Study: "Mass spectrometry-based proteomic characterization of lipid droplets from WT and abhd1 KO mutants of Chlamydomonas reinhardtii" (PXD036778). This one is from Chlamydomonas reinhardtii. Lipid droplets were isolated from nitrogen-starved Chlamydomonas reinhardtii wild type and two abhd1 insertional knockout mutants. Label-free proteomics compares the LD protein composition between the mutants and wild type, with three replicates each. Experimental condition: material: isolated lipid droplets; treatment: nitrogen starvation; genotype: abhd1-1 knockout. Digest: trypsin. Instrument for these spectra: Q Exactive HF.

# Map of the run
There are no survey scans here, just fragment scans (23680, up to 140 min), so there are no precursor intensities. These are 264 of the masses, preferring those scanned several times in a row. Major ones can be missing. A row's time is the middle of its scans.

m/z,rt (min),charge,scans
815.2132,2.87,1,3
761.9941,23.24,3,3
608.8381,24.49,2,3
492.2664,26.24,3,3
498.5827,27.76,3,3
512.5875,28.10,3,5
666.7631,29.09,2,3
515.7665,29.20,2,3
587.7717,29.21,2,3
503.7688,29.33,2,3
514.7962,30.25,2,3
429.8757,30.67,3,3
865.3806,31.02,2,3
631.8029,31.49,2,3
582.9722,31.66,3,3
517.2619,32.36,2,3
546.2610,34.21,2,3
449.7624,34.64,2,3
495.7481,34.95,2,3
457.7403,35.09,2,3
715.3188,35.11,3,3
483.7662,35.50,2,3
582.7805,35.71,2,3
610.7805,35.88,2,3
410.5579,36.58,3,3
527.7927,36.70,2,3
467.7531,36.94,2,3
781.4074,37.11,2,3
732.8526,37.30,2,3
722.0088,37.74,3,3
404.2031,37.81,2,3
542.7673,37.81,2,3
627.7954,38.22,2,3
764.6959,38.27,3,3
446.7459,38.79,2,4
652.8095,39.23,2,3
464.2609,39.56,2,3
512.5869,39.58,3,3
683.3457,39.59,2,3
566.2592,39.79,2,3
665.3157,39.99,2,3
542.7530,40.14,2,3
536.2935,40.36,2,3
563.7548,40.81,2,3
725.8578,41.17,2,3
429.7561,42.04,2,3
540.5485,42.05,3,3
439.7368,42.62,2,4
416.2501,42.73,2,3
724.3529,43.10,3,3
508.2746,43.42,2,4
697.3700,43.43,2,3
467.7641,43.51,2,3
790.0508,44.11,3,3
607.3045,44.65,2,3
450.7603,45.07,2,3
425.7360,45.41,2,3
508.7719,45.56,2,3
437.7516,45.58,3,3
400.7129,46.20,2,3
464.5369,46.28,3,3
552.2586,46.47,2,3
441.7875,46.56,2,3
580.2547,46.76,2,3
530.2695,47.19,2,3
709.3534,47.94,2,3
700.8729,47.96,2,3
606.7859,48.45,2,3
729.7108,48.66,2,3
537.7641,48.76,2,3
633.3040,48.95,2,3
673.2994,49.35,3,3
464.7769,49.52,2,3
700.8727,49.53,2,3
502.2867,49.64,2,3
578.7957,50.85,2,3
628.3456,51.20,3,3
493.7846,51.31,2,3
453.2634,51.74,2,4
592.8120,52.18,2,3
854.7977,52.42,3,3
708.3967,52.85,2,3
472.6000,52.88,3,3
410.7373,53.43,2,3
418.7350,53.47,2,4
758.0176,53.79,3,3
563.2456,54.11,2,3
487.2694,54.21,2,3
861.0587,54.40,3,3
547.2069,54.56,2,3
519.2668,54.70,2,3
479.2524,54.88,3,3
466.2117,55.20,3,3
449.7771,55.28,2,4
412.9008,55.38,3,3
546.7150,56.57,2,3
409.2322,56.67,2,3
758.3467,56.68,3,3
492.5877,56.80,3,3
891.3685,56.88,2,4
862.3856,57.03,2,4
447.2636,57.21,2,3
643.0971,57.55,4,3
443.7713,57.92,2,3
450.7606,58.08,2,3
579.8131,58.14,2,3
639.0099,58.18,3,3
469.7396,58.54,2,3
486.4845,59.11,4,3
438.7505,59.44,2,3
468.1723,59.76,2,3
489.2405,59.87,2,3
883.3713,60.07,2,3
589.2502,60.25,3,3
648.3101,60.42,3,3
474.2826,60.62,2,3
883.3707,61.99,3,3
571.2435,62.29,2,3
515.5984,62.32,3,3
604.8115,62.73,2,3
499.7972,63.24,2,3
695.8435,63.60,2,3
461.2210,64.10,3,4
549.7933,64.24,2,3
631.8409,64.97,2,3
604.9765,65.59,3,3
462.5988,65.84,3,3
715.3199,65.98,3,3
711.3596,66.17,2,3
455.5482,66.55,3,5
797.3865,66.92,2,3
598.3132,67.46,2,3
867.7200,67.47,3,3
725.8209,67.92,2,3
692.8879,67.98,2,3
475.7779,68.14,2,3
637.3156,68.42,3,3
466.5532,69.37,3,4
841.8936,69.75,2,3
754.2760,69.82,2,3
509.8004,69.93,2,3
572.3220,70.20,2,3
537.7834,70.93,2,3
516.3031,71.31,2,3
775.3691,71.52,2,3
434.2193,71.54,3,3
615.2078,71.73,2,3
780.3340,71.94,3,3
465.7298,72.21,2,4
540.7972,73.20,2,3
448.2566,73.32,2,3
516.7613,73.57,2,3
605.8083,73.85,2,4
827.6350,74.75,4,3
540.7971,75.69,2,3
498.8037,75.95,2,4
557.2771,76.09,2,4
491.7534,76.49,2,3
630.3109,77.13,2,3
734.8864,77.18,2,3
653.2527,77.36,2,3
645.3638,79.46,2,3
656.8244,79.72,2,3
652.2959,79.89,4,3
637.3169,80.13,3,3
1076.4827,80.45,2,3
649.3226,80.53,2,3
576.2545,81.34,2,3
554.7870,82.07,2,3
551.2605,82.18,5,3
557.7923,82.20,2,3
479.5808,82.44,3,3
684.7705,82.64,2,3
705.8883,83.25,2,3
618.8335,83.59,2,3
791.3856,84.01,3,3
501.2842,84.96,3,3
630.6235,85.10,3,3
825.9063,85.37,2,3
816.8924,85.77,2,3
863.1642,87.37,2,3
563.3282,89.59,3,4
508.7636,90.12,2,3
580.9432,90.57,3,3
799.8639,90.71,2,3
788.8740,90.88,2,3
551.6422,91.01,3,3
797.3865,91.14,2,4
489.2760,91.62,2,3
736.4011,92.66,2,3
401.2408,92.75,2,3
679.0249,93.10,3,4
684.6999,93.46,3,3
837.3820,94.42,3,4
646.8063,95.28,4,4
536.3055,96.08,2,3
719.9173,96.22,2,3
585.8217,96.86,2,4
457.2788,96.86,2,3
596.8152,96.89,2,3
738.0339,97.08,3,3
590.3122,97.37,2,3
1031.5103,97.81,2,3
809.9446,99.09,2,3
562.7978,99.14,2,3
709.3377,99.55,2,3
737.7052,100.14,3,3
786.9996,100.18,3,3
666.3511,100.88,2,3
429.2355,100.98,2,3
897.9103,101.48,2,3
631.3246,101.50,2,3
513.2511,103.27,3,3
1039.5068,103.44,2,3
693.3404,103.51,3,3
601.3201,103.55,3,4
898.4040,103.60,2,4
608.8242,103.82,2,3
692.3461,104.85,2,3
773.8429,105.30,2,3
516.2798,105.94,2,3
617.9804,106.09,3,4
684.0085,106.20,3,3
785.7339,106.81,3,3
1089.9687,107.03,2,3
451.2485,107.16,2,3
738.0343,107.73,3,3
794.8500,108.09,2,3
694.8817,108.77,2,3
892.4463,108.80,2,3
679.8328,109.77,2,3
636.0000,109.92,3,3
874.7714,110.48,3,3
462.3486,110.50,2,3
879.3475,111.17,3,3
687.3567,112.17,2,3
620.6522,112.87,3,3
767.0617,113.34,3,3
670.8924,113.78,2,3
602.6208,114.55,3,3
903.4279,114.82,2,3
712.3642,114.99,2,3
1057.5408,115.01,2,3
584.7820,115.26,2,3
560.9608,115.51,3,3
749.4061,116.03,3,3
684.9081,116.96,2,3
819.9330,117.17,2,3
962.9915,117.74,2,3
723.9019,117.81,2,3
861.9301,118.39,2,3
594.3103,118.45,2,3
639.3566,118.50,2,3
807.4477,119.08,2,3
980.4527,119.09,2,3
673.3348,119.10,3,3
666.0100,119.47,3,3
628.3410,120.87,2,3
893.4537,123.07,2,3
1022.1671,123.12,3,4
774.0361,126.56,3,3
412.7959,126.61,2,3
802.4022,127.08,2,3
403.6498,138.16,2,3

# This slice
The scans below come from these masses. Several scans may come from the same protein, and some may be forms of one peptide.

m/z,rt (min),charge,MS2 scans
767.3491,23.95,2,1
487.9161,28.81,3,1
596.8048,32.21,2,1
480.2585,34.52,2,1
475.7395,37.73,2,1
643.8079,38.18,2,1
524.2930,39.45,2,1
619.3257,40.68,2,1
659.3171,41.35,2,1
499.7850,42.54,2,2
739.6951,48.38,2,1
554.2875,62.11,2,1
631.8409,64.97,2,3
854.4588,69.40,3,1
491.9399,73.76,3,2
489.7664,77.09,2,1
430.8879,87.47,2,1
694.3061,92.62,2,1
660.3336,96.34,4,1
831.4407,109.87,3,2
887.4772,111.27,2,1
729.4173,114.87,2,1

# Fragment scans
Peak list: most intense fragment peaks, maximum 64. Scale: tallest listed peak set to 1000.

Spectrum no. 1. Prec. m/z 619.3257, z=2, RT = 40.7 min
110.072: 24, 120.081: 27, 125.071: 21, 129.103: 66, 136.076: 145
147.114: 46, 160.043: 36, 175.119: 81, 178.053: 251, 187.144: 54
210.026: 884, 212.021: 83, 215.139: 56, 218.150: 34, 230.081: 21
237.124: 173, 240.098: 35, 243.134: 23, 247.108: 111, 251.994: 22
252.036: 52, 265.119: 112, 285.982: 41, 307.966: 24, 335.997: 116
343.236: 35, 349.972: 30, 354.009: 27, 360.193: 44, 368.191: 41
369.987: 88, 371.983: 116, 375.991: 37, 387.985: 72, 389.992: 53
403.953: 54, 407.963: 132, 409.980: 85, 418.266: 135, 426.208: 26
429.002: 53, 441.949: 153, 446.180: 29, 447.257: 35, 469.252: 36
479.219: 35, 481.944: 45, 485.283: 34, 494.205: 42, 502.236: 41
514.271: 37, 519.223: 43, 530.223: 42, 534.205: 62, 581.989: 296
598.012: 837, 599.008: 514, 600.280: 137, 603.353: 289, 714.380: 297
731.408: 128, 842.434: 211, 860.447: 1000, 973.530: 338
Peptide: YTIEQGQSIAK
Confidence in the match: very high, 99%
Source protein: Phosphate transporter (PTB2, Q8LP67)
Peak assignments: 147.114 y1, 218.150 y2, 418.266 y4, 603.353 y6, 731.408 y7, 860.447 y8, 973.530 y9, 265.119 b2, 129.103 y1-H2O, 714.380 y7-NH3, 842.434 y8-H2O, 247.108 b2-H2O, 360.193 b3-H2O, 237.124 a2, 136.076 imm Y

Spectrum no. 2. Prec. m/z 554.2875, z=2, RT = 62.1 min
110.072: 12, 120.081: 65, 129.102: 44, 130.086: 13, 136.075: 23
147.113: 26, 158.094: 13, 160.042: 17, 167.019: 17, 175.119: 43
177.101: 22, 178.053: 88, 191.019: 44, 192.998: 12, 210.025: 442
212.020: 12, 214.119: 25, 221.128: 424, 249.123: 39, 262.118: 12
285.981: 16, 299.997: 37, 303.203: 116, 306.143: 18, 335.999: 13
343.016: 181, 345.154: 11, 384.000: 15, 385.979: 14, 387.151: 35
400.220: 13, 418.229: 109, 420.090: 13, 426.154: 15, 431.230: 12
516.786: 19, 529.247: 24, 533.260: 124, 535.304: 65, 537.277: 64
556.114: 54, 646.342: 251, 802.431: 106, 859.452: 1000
Peptide: TFGGVIDDGVK
Confidence in the match: very high, 99%
Source protein: SAC domain-containing protein (CHLRE_09g388750v5, A0A2K3DDN4)
Peak assignments: 147.113 y1, 303.203 y3, 418.229 y4, 533.260 y5, 646.342 y6, 802.431 y8, 859.452 y9, 249.123 b2, 306.143 b3, 129.102 y1-H2O, 130.086 y1-NH3, 400.220 y4-H2O, 345.154 b4-H2O, 221.128 a2, 214.119 internal-GGV, 262.118 internal-FGG, 387.151 internal-DDGV, 120.081 imm F

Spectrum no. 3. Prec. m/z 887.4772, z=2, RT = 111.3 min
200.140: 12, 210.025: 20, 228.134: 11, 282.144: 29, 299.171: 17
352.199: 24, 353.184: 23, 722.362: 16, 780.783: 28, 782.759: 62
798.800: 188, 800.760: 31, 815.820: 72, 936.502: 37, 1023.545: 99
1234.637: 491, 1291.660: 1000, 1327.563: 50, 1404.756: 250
Peptide: QVAALGPNSSAVYELVR
Confidence in the match: high, 90%
Source protein: SAC domain-containing protein (CHLRE_09g388750v5, A0A2K3DDN4)
Peak assignments: 1023.545 y9, 1234.637 y11, 1291.660 y12, 1404.756 y13, 228.134 b2, 299.171 b3, 282.144 b3-NH3, 352.199 b4-H2O, 353.184 b4-NH3, 200.140 a2

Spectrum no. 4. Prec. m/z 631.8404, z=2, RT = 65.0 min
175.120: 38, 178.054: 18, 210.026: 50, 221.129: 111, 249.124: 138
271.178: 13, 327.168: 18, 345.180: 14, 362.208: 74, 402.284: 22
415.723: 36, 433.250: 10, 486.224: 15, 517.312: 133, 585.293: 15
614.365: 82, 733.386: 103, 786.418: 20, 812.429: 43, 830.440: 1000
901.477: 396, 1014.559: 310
Peptide: TFLAPTDTAVAR
Confidence in the match: very high, 99%
Source protein: FAS1 domain-containing protein (CHLRE_17g745097v5, A0A2K3CS22)
Peak assignments: 175.120 y1, 517.312 y5, 733.386 y7, 830.440 y8, 415.723 y8(2+), 901.477 y9, 1014.559 y10, 249.124 b2, 362.208 b3, 433.250 b4, 812.429 y8-H2O, 221.129 a2, 486.224 internal-PTDTA, 585.293 internal-PTDTAV

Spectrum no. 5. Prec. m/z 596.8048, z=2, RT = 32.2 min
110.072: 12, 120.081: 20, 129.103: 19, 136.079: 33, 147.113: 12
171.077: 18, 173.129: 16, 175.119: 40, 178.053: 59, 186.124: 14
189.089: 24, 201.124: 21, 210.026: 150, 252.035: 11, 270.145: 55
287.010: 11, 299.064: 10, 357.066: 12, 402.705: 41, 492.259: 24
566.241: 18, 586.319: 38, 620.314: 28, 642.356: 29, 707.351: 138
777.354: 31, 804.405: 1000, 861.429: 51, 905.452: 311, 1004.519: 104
Peptide: STVTPSQSVMR
Confidence in the match: very high, 99%
Source protein: SAC domain-containing protein (CHLRE_09g388750v5, A0A2K3DDN4)
Peak assignments: 175.119 y1, 492.259 y4, 620.314 y5, 707.351 y6, 804.405 y7, 402.705 y7(2+), 905.452 y8, 1004.519 y9, 189.089 b2, 171.077 b2-H2O, 270.145 b3-H2O, 173.129 internal-TV-CO, 201.124 internal-TV

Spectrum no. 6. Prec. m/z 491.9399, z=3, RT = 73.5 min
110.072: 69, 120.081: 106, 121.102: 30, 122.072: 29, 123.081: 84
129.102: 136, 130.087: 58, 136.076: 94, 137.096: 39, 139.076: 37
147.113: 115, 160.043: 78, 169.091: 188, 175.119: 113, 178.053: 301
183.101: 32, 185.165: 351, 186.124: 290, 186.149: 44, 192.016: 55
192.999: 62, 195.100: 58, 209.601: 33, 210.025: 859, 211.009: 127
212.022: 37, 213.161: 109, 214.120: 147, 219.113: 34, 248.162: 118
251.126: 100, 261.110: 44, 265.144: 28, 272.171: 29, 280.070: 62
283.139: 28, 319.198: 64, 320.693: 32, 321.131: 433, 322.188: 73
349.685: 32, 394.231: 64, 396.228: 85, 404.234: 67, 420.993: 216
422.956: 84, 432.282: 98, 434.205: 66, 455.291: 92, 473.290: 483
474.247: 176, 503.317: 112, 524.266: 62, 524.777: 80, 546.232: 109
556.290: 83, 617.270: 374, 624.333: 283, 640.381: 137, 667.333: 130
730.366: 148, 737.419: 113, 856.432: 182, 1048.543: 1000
Peptide: IVNVSSSFHALATK
Confidence in the match: very high, 99%
Source protein: Uncharacterized protein (CHLRE_11g480650v5, A0A2K3D8N5)
Peak assignments: 147.113 y1, 248.162 y2, 319.198 y3, 432.282 y4, 503.317 y5, 640.381 y6, 320.693 y6(2+), 394.231 y7(2+), 1048.543 y10, 524.777 y10(2+), 213.161 b2, 129.102 y1-H2O, 130.087 y1-NH3, 185.165 a2, 322.188 internal-HAL, 110.072 imm H, 120.081 imm F

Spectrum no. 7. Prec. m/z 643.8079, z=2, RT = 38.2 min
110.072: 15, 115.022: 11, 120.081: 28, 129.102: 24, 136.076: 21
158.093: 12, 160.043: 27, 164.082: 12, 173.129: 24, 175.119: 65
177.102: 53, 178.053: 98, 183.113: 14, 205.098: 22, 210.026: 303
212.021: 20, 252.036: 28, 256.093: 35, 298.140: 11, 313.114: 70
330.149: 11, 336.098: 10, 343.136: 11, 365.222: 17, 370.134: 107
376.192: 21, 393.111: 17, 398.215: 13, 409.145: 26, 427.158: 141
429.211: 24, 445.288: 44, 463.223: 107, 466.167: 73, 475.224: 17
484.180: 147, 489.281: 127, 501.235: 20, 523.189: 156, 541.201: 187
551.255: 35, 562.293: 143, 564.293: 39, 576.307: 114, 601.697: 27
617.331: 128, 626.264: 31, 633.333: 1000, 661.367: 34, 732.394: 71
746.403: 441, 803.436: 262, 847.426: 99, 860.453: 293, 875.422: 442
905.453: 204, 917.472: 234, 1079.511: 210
Peptide: unidentified

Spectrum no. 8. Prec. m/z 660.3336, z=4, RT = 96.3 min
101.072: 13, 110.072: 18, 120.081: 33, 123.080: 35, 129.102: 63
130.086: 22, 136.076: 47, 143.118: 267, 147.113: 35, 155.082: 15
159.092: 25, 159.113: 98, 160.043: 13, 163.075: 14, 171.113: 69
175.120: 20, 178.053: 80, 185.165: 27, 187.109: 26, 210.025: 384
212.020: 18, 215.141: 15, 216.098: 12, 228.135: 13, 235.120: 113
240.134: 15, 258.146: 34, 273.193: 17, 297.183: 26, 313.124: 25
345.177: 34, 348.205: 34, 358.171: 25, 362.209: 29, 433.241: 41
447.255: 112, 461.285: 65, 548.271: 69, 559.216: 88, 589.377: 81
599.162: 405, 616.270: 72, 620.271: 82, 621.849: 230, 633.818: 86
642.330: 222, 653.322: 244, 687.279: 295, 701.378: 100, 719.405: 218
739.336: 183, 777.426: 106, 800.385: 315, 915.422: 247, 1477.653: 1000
Peptide: GISVTDPHLIKPGSYSADFGYAQSK
Confidence in the match: high, 90%
Source protein: Uncharacterized protein (CHLRE_11g480650v5, A0A2K3D8N5)
Peak assignments: 147.113 y1, 362.209 y3, 433.241 y4, 653.322 y6, 915.422 y8, 1477.653 y14, 739.336 y14(2+), 171.113 b2, 258.146 b3, 129.102 y1-H2O, 130.086 y1-NH3, 345.177 y3-NH3, 240.134 b3-H2O, 143.118 a2, 155.082 internal-PG, 159.113 internal-SV-CO, 187.109 internal-SV, 216.098 internal-QS, 235.120 internal-PH, 348.205 internal-PHL, 461.285 internal-PHLI, 101.072 imm Q, 110.072 imm H, 120.081 imm F, 136.076 imm Y

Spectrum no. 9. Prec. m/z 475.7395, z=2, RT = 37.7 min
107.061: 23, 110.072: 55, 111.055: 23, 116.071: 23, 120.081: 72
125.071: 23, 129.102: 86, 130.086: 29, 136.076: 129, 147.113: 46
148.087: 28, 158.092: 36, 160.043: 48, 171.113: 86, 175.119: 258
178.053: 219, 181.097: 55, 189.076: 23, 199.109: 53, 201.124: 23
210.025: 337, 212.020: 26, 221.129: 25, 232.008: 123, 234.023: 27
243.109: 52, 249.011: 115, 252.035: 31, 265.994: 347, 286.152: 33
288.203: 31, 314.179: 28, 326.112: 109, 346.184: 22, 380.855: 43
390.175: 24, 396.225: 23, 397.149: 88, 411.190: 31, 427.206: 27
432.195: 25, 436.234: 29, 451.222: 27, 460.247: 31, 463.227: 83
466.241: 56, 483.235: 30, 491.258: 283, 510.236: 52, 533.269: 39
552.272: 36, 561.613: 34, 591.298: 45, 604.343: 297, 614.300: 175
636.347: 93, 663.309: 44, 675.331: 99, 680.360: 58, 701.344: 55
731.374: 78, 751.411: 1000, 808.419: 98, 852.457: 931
Peptide: GANVVLAC[Trioxidation]R
Confidence in the match: low, 40%
Source protein: Uncharacterized protein (CHLRE_11g480650v5, A0A2K3D8N5), if the peptide is right
Peak assignments: 175.119 y1, 326.112 y2, 397.149 y3, 510.236 y4, 243.109 b3, 158.092 y1-NH3, 111.055 b2-H2O

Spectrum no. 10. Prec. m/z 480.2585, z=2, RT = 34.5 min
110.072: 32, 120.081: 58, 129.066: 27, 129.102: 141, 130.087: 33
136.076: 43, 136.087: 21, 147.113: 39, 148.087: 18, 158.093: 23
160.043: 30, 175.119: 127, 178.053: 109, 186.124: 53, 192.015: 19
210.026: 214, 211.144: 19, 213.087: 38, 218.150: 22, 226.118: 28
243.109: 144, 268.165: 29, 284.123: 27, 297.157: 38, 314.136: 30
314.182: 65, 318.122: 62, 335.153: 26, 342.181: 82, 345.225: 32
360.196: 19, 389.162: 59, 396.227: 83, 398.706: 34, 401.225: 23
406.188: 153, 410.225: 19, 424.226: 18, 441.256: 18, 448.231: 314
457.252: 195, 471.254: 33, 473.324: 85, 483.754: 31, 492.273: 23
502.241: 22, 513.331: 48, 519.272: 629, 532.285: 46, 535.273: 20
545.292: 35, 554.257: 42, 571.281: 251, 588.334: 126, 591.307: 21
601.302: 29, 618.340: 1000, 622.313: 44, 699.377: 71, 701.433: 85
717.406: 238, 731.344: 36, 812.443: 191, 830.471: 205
Peptide: GANVVLAC[Carbamidomethyl]R
Confidence in the match: very high, 99%
Source protein: Uncharacterized protein (CHLRE_11g480650v5, A0A2K3D8N5)
Peak assignments: 175.119 y1, 335.153 y2, 406.188 y3, 519.272 y4, 618.340 y5, 717.406 y6, 129.066 b2, 243.109 b3, 342.181 b4, 158.093 y1-NH3, 318.122 y2-NH3, 389.162 y3-NH3, 502.241 y4-NH3, 314.182 a4, 471.254 precursor-H2O(2+)

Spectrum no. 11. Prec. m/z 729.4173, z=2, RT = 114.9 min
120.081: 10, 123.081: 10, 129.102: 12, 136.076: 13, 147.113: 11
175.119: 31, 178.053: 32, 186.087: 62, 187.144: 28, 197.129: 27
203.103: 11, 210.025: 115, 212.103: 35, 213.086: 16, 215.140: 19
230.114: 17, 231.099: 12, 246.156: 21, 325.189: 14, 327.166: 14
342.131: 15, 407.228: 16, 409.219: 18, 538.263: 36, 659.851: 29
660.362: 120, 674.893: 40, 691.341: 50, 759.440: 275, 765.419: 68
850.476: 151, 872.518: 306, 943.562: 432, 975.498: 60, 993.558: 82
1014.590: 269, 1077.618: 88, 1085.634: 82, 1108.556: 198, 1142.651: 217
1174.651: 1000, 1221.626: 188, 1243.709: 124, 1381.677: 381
Peptide: LTTGAAALVAITEAR
Confidence in the match: very high, 99%
Source protein: SAC domain-containing protein (CHLRE_09g388750v5, A0A2K3DDN4)
Peak assignments: 175.119 y1, 246.156 y2, 660.362 y6, 759.440 y7, 872.518 y8, 943.562 y9, 1014.590 y10, 1085.634 y11, 1142.651 y12, 1243.709 y13, 215.140 b2, 197.129 b2-H2O, 187.144 a2, 203.103 internal-TT, 212.103 internal-TGA-H2O, 213.086 internal-TE-H2O, 230.114 internal-TGA, 231.099 internal-TE

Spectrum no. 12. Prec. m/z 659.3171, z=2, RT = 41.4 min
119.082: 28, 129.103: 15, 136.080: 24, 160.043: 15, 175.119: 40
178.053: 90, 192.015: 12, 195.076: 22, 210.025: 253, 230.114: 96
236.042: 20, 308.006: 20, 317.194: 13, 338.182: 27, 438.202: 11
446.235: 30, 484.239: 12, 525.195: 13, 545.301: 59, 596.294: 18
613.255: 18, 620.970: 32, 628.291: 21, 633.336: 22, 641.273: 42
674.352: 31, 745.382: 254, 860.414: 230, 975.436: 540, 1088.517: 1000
Peptide: TQLDDAEVEAAR
Confidence in the match: very high, 99%
Source protein: Vacuole membrane protein (CHLRE_06g272000v5, A0A2K3DNE8)
Peak assignments: 175.119 y1, 317.194 y3, 446.235 y4, 545.301 y5, 674.352 y6, 745.382 y7, 860.414 y8, 975.436 y9, 1088.517 y10, 230.114 b2

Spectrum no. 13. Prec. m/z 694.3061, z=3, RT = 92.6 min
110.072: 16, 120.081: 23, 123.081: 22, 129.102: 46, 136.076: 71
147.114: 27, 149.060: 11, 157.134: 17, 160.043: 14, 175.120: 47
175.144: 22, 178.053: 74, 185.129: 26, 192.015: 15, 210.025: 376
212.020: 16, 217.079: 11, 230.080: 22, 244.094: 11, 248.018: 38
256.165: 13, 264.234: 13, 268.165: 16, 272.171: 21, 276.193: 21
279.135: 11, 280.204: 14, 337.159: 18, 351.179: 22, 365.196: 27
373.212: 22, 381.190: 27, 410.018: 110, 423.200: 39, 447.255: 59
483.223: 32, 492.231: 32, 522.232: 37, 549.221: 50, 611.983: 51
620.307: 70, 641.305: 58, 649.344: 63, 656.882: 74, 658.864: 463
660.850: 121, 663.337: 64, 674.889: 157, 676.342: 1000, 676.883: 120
Peptide: unidentified

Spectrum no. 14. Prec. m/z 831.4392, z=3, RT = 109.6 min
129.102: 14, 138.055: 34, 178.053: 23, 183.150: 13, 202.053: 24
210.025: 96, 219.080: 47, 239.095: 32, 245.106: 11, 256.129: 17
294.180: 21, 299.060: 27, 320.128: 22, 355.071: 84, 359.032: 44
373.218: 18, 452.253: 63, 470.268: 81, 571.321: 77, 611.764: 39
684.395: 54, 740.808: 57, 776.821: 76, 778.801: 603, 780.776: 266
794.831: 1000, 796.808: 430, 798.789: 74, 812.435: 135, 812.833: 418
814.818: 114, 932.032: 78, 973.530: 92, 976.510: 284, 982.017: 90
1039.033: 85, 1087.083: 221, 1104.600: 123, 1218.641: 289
Peptide: AM[Oxidation]TPLTGTVATTLNKYEITPTPR
Confidence in the match: high, 90%
Source protein: Reticulon-like protein (CHLRE_16g689087v5, A8JAH1)
Peak assignments: 373.218 y3, 470.268 y4, 571.321 y5, 684.395 y6, 976.510 y8, 1104.600 y9, 1218.641 y10, 982.017 y18(2+), 1087.083 y20(2+), 219.080 b2, 320.128 b3, 452.253 y4-H2O, 973.530 y18-NH3(2+), 256.129 b3-CH4SO

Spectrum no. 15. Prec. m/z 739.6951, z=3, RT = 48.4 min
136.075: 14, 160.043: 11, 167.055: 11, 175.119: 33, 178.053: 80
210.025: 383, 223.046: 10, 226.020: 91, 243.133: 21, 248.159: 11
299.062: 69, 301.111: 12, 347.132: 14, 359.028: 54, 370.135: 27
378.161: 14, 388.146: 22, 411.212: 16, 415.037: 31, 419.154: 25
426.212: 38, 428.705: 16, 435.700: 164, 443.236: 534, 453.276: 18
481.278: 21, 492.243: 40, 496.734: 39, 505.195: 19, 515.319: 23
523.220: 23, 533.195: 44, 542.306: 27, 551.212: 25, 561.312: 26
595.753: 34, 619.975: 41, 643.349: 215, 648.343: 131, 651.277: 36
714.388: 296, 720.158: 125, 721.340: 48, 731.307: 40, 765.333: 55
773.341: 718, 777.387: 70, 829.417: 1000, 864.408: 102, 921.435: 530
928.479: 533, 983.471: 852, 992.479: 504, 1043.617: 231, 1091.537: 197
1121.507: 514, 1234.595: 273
Peptide: RESGVEDPLLEAGSESGGGSKR
Confidence in the match: very high, 99%
Source protein: EamA domain-containing protein (CHLRE_16g689423v5, A0A2K3CW80)
Peak assignments: 175.119 y1, 561.312 y6, 648.343 y7, 777.387 y8, 864.408 y9, 921.435 y10, 992.479 y11, 496.734 y11(2+), 1121.507 y12, 1234.595 y13, 773.341 b7, 435.700 b8(2+), 983.471 b9, 492.243 b9(2+), 243.133 internal-LE

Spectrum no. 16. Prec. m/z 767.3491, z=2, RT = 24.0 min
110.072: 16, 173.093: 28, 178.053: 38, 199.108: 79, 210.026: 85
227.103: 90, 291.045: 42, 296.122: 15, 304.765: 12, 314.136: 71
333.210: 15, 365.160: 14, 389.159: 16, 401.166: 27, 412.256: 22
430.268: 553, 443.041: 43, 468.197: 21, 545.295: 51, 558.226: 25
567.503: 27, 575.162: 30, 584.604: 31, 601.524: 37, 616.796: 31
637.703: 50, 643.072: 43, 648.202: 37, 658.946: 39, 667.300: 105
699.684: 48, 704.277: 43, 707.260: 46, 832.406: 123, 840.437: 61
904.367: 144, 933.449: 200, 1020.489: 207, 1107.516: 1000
Peptide: AEPESSTSAEDPSVK
Confidence in the match: very high, 99%
Source protein: Cyanobacterial aminoacyl-tRNA synthetase CAAD domain-containing protein (CHLRE_10g433950v5, A8IAW5)
Peak assignments: 333.210 y3, 430.268 y4, 545.295 y5, 832.406 y8, 933.449 y9, 1020.489 y10, 1107.516 y11, 667.300 y13(2+), 412.256 y4-H2O, 173.093 a2, 199.108 internal-EP-CO, 227.103 internal-EP, 296.122 internal-PES-H2O, 314.136 internal-PES, 401.166 internal-PESS

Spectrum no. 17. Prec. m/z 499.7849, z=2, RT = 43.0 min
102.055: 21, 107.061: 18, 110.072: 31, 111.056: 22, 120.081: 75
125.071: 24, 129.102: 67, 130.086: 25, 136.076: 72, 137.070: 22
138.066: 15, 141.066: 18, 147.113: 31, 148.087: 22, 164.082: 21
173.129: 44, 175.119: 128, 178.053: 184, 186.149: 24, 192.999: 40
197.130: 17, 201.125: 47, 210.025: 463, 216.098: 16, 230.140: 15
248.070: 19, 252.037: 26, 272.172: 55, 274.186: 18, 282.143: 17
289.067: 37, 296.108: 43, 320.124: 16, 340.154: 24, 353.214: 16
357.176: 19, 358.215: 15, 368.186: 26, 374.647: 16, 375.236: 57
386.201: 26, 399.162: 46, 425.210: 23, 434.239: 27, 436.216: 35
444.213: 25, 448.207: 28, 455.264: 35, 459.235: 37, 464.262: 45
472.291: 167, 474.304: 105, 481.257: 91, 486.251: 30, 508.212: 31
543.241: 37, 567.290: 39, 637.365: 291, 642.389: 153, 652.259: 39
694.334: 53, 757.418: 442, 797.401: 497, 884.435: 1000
Peptide: IQDGLPVTR
Confidence in the match: moderate, 65%
Source protein: Hydroxyproline O-arabinosyltransferase-like domain-containing protein (CHLRE_12g531450v5, A8IVX4), if the peptide is right
Peak assignments: 175.119 y1, 375.236 y3, 472.291 y4, 642.389 y6, 757.418 y7, 357.176 b3, 455.264 y4-NH3, 434.239 y8-H2O(2+), 340.154 b3-NH3
Apparently also in the isolation window: ISC[Carbamidomethyl]YVTVR (2+, m/z 499.26): 201.125 b2, 274.186 y2, 474.304 y4, 637.365 y5, 797.401 y6, 884.435 y7

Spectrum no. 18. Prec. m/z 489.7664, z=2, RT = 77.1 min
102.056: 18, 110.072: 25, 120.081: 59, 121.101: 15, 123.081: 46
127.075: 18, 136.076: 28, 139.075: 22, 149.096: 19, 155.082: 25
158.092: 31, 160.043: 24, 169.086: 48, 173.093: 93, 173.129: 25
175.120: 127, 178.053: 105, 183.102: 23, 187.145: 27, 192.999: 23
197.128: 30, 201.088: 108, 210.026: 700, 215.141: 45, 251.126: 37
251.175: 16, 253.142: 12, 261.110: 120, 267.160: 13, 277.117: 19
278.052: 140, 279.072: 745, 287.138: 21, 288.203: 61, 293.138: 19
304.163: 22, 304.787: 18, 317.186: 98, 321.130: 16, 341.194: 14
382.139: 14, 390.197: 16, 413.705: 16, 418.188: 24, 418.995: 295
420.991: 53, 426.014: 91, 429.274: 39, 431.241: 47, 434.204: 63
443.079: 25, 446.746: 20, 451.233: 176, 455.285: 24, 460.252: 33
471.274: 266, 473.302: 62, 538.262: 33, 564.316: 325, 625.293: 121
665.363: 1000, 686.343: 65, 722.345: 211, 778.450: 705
Peptide: AEITIFER
Confidence in the match: very high, 99%
Source protein: Rhodanese domain-containing protein (CHLRE_06g271200v5, A0A2K3DNE4)
Peak assignments: 175.120 y1, 304.163 y2, 451.233 y3, 564.316 y4, 665.363 y5, 778.450 y6, 201.088 b2, 158.092 y1-NH3, 287.138 y2-NH3, 434.204 y3-NH3, 173.093 a2, 187.145 internal-IT-CO, 197.128 internal-IT-H2O, 215.141 internal-IT, 277.117 internal-FE, 102.056 imm E, 120.081 imm F

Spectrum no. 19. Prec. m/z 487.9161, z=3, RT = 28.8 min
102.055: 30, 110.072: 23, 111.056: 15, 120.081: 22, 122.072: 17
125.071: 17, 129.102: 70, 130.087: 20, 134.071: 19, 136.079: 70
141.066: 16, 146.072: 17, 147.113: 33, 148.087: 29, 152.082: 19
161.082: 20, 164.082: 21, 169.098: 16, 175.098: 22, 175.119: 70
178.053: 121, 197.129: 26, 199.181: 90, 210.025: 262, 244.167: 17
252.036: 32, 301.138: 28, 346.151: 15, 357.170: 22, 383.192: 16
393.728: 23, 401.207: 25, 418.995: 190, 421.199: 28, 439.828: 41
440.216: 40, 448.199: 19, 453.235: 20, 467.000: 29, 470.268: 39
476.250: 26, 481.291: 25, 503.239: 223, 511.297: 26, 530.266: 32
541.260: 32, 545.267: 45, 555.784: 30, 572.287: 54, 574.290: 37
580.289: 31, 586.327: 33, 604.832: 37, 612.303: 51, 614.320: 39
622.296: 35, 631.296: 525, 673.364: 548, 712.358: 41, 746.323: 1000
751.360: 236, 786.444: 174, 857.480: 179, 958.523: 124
Peptide: M[Oxidation]GAEVTAISGRPEK
Confidence in the match: very high, 99%
Source protein: alcohol dehydrogenase (NADP(+)) (CHLRE_14g623650v5, A0A2K3CY66)
Peak assignments: 147.113 y1, 586.327 y5, 673.364 y6, 786.444 y7, 393.728 y7(2+), 857.480 y8, 958.523 y9, 545.267 b11(2+), 129.102 y1-H2O, 130.087 y1-NH3, 511.297 y4-H2O, 141.066 b2-CH4SO, 541.260 b6-CH4SO, 102.055 imm E

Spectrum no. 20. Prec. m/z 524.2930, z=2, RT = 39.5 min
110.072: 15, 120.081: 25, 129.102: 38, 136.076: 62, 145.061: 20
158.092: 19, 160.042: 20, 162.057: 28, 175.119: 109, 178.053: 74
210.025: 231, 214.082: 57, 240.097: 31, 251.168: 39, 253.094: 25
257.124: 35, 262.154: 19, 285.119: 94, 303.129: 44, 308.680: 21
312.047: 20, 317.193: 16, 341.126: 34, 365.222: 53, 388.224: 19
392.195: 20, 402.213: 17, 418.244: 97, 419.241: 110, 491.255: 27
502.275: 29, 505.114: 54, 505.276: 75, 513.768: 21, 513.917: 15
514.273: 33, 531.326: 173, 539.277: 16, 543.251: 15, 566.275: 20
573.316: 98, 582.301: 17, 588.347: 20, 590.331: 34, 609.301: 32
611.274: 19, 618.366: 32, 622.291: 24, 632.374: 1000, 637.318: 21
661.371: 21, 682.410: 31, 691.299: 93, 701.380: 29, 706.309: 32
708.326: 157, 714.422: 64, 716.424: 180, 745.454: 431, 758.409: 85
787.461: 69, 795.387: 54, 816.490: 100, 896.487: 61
Peptide: SGSAITITAAR
Confidence in the match: very high, 99%
Source protein: FAS1 domain-containing protein (CHLRE_17g745097v5, A0A2K3CS22)
Peak assignments: 175.119 y1, 317.193 y3, 418.244 y4, 531.326 y5, 632.374 y6, 745.454 y7, 816.490 y8, 145.061 b2, 303.129 b4, 158.092 y1-NH3, 214.082 b3-H2O, 285.119 b4-H2O

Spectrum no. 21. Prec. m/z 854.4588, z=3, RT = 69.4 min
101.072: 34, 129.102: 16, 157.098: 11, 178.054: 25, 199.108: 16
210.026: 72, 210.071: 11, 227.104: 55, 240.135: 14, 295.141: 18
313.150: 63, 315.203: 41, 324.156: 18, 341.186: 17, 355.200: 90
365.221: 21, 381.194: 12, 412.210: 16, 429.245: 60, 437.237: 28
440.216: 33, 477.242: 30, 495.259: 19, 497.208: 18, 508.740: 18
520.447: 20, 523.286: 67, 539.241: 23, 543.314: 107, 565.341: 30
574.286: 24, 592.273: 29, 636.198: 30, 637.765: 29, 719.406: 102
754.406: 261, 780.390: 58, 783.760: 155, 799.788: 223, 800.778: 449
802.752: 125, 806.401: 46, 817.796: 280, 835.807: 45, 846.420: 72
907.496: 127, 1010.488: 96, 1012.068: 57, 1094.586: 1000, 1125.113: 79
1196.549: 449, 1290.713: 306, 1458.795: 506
Peptide: SPQPEPLPEKPAPVPAATPEVNPAK
Confidence in the match: high, 90%
Source protein: Reticulon-like protein (CHLRE_16g689087v5, A8JAH1)
Peak assignments: 315.203 y3, 429.245 y4, 754.406 y7, 1094.586 y11, 1290.713 y13, 1458.795 y15, 1012.068 y20(2+), 1125.113 y22(2+), 313.150 b3, 539.241 b5, 846.420 b8, 129.102 y1-H2O, 295.141 b3-H2O, 157.098 a2, 199.108 internal-TP, 227.104 internal-PE, 240.135 internal-PAA, 324.156 internal-PEP, 355.200 internal-PEK, 365.221 internal-PAPV, 437.237 internal-PEPL, 440.216 internal-PEVN, 523.286 internal-PEKPA, 101.072 imm Q

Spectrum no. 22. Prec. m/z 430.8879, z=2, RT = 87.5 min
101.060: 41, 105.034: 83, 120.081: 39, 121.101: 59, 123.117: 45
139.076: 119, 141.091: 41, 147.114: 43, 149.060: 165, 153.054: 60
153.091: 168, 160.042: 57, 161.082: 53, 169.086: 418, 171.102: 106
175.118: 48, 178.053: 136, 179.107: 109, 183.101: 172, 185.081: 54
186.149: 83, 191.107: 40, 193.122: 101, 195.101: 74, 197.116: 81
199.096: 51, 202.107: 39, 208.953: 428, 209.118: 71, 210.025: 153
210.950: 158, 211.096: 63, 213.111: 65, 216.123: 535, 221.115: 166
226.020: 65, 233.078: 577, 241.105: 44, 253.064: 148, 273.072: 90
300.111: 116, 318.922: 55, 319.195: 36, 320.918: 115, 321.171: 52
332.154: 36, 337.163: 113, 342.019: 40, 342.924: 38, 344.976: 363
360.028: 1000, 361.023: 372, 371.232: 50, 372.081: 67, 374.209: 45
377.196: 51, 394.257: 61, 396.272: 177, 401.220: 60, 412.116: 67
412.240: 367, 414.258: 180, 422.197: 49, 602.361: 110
Peptide: no confident match

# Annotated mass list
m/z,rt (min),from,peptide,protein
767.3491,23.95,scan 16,AEPESSTSAEDPSVK,Cyanobacterial aminoacyl-tRNA synthetase CAAD domain-containing protein (A8IAW5)
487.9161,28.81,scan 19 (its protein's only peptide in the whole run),M[Oxidation]GAEVTAISGRPEK,alcohol dehydrogenase (NADP(+)) (A0A2K3CY66) (rests on one peptide)
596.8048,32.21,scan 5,STVTPSQSVMR,SAC domain-containing protein (A0A2K3DDN4)
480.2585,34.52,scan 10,GANVVLAC[Carbamidomethyl]R,Uncharacterized protein (A0A2K3D8N5)
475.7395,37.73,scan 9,GANVVLAC[Trioxidation]R (only a guess),"Uncharacterized protein (A0A2K3D8N5), if the peptide is right"
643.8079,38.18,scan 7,no label,-
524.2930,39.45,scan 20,SGSAITITAAR,FAS1 domain-containing protein (A0A2K3CS22)
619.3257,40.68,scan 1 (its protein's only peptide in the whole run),YTIEQGQSIAK,PTB2 (rests on one peptide)
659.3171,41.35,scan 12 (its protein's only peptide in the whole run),TQLDDAEVEAAR,Vacuole membrane protein (A0A2K3DNE8) (rests on one peptide)
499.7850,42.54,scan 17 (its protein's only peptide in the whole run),IQDGLPVTR (uncertain),"Hydroxyproline O-arabinosyltransferase-like domain-containing protein (A8IVX4), if the peptide is right (rests on one peptide)"
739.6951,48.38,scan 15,RESGVEDPLLEAGSESGGGSKR,EamA domain-containing protein (A0A2K3CW80)
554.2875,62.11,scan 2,TFGGVIDDGVK,SAC domain-containing protein (A0A2K3DDN4)
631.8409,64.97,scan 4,TFLAPTDTAVAR,FAS1 domain-containing protein (A0A2K3CS22)
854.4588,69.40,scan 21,SPQPEPLPEKPAPVPAATPEVNPAK,Reticulon-like protein (A8JAH1)
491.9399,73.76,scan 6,IVNVSSSFHALATK,Uncharacterized protein (A0A2K3D8N5)
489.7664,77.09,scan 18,AEITIFER,Rhodanese domain-containing protein (A0A2K3DNE4)
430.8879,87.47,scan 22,no label,-
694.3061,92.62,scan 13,no label,-
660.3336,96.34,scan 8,GISVTDPHLIKPGSYSADFGYAQSK,Uncharacterized protein (A0A2K3D8N5)
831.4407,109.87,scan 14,AM[Oxidation]TPLTGTVATTLNKYEITPTPR,Reticulon-like protein (A8JAH1)
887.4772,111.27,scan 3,QVAALGPNSSAVYELVR,SAC domain-containing protein (A0A2K3DDN4)
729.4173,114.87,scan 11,LTTGAAALVAITEAR,SAC domain-containing protein (A0A2K3DDN4)

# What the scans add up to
- Scans 2, 3, 5 and 11: 4 peptides of SAC domain-containing protein (CHLRE_09g388750v5, A0A2K3DDN4). These scans cover residues 43-53, 69-100 and 483-493 of its 640 residues.
- Scans 4 and 20: 2 peptides of FAS1 domain-containing protein (CHLRE_17g745097v5, A0A2K3CS22). These scans cover residues 612-623 and 827-837 of its 904 residues.
- Scans 6, 8 and 10: 3 peptides of Uncharacterized protein (CHLRE_11g480650v5, A0A2K3D8N5). These scans cover residues 68-76 and 211-249 of its 380 residues. Scan 9 may belong here too.
- Scans 14 and 21: 2 peptides of Reticulon-like protein (CHLRE_16g689087v5, A8JAH1). These scans cover residues 43-67 and 327-349 of its 353 residues.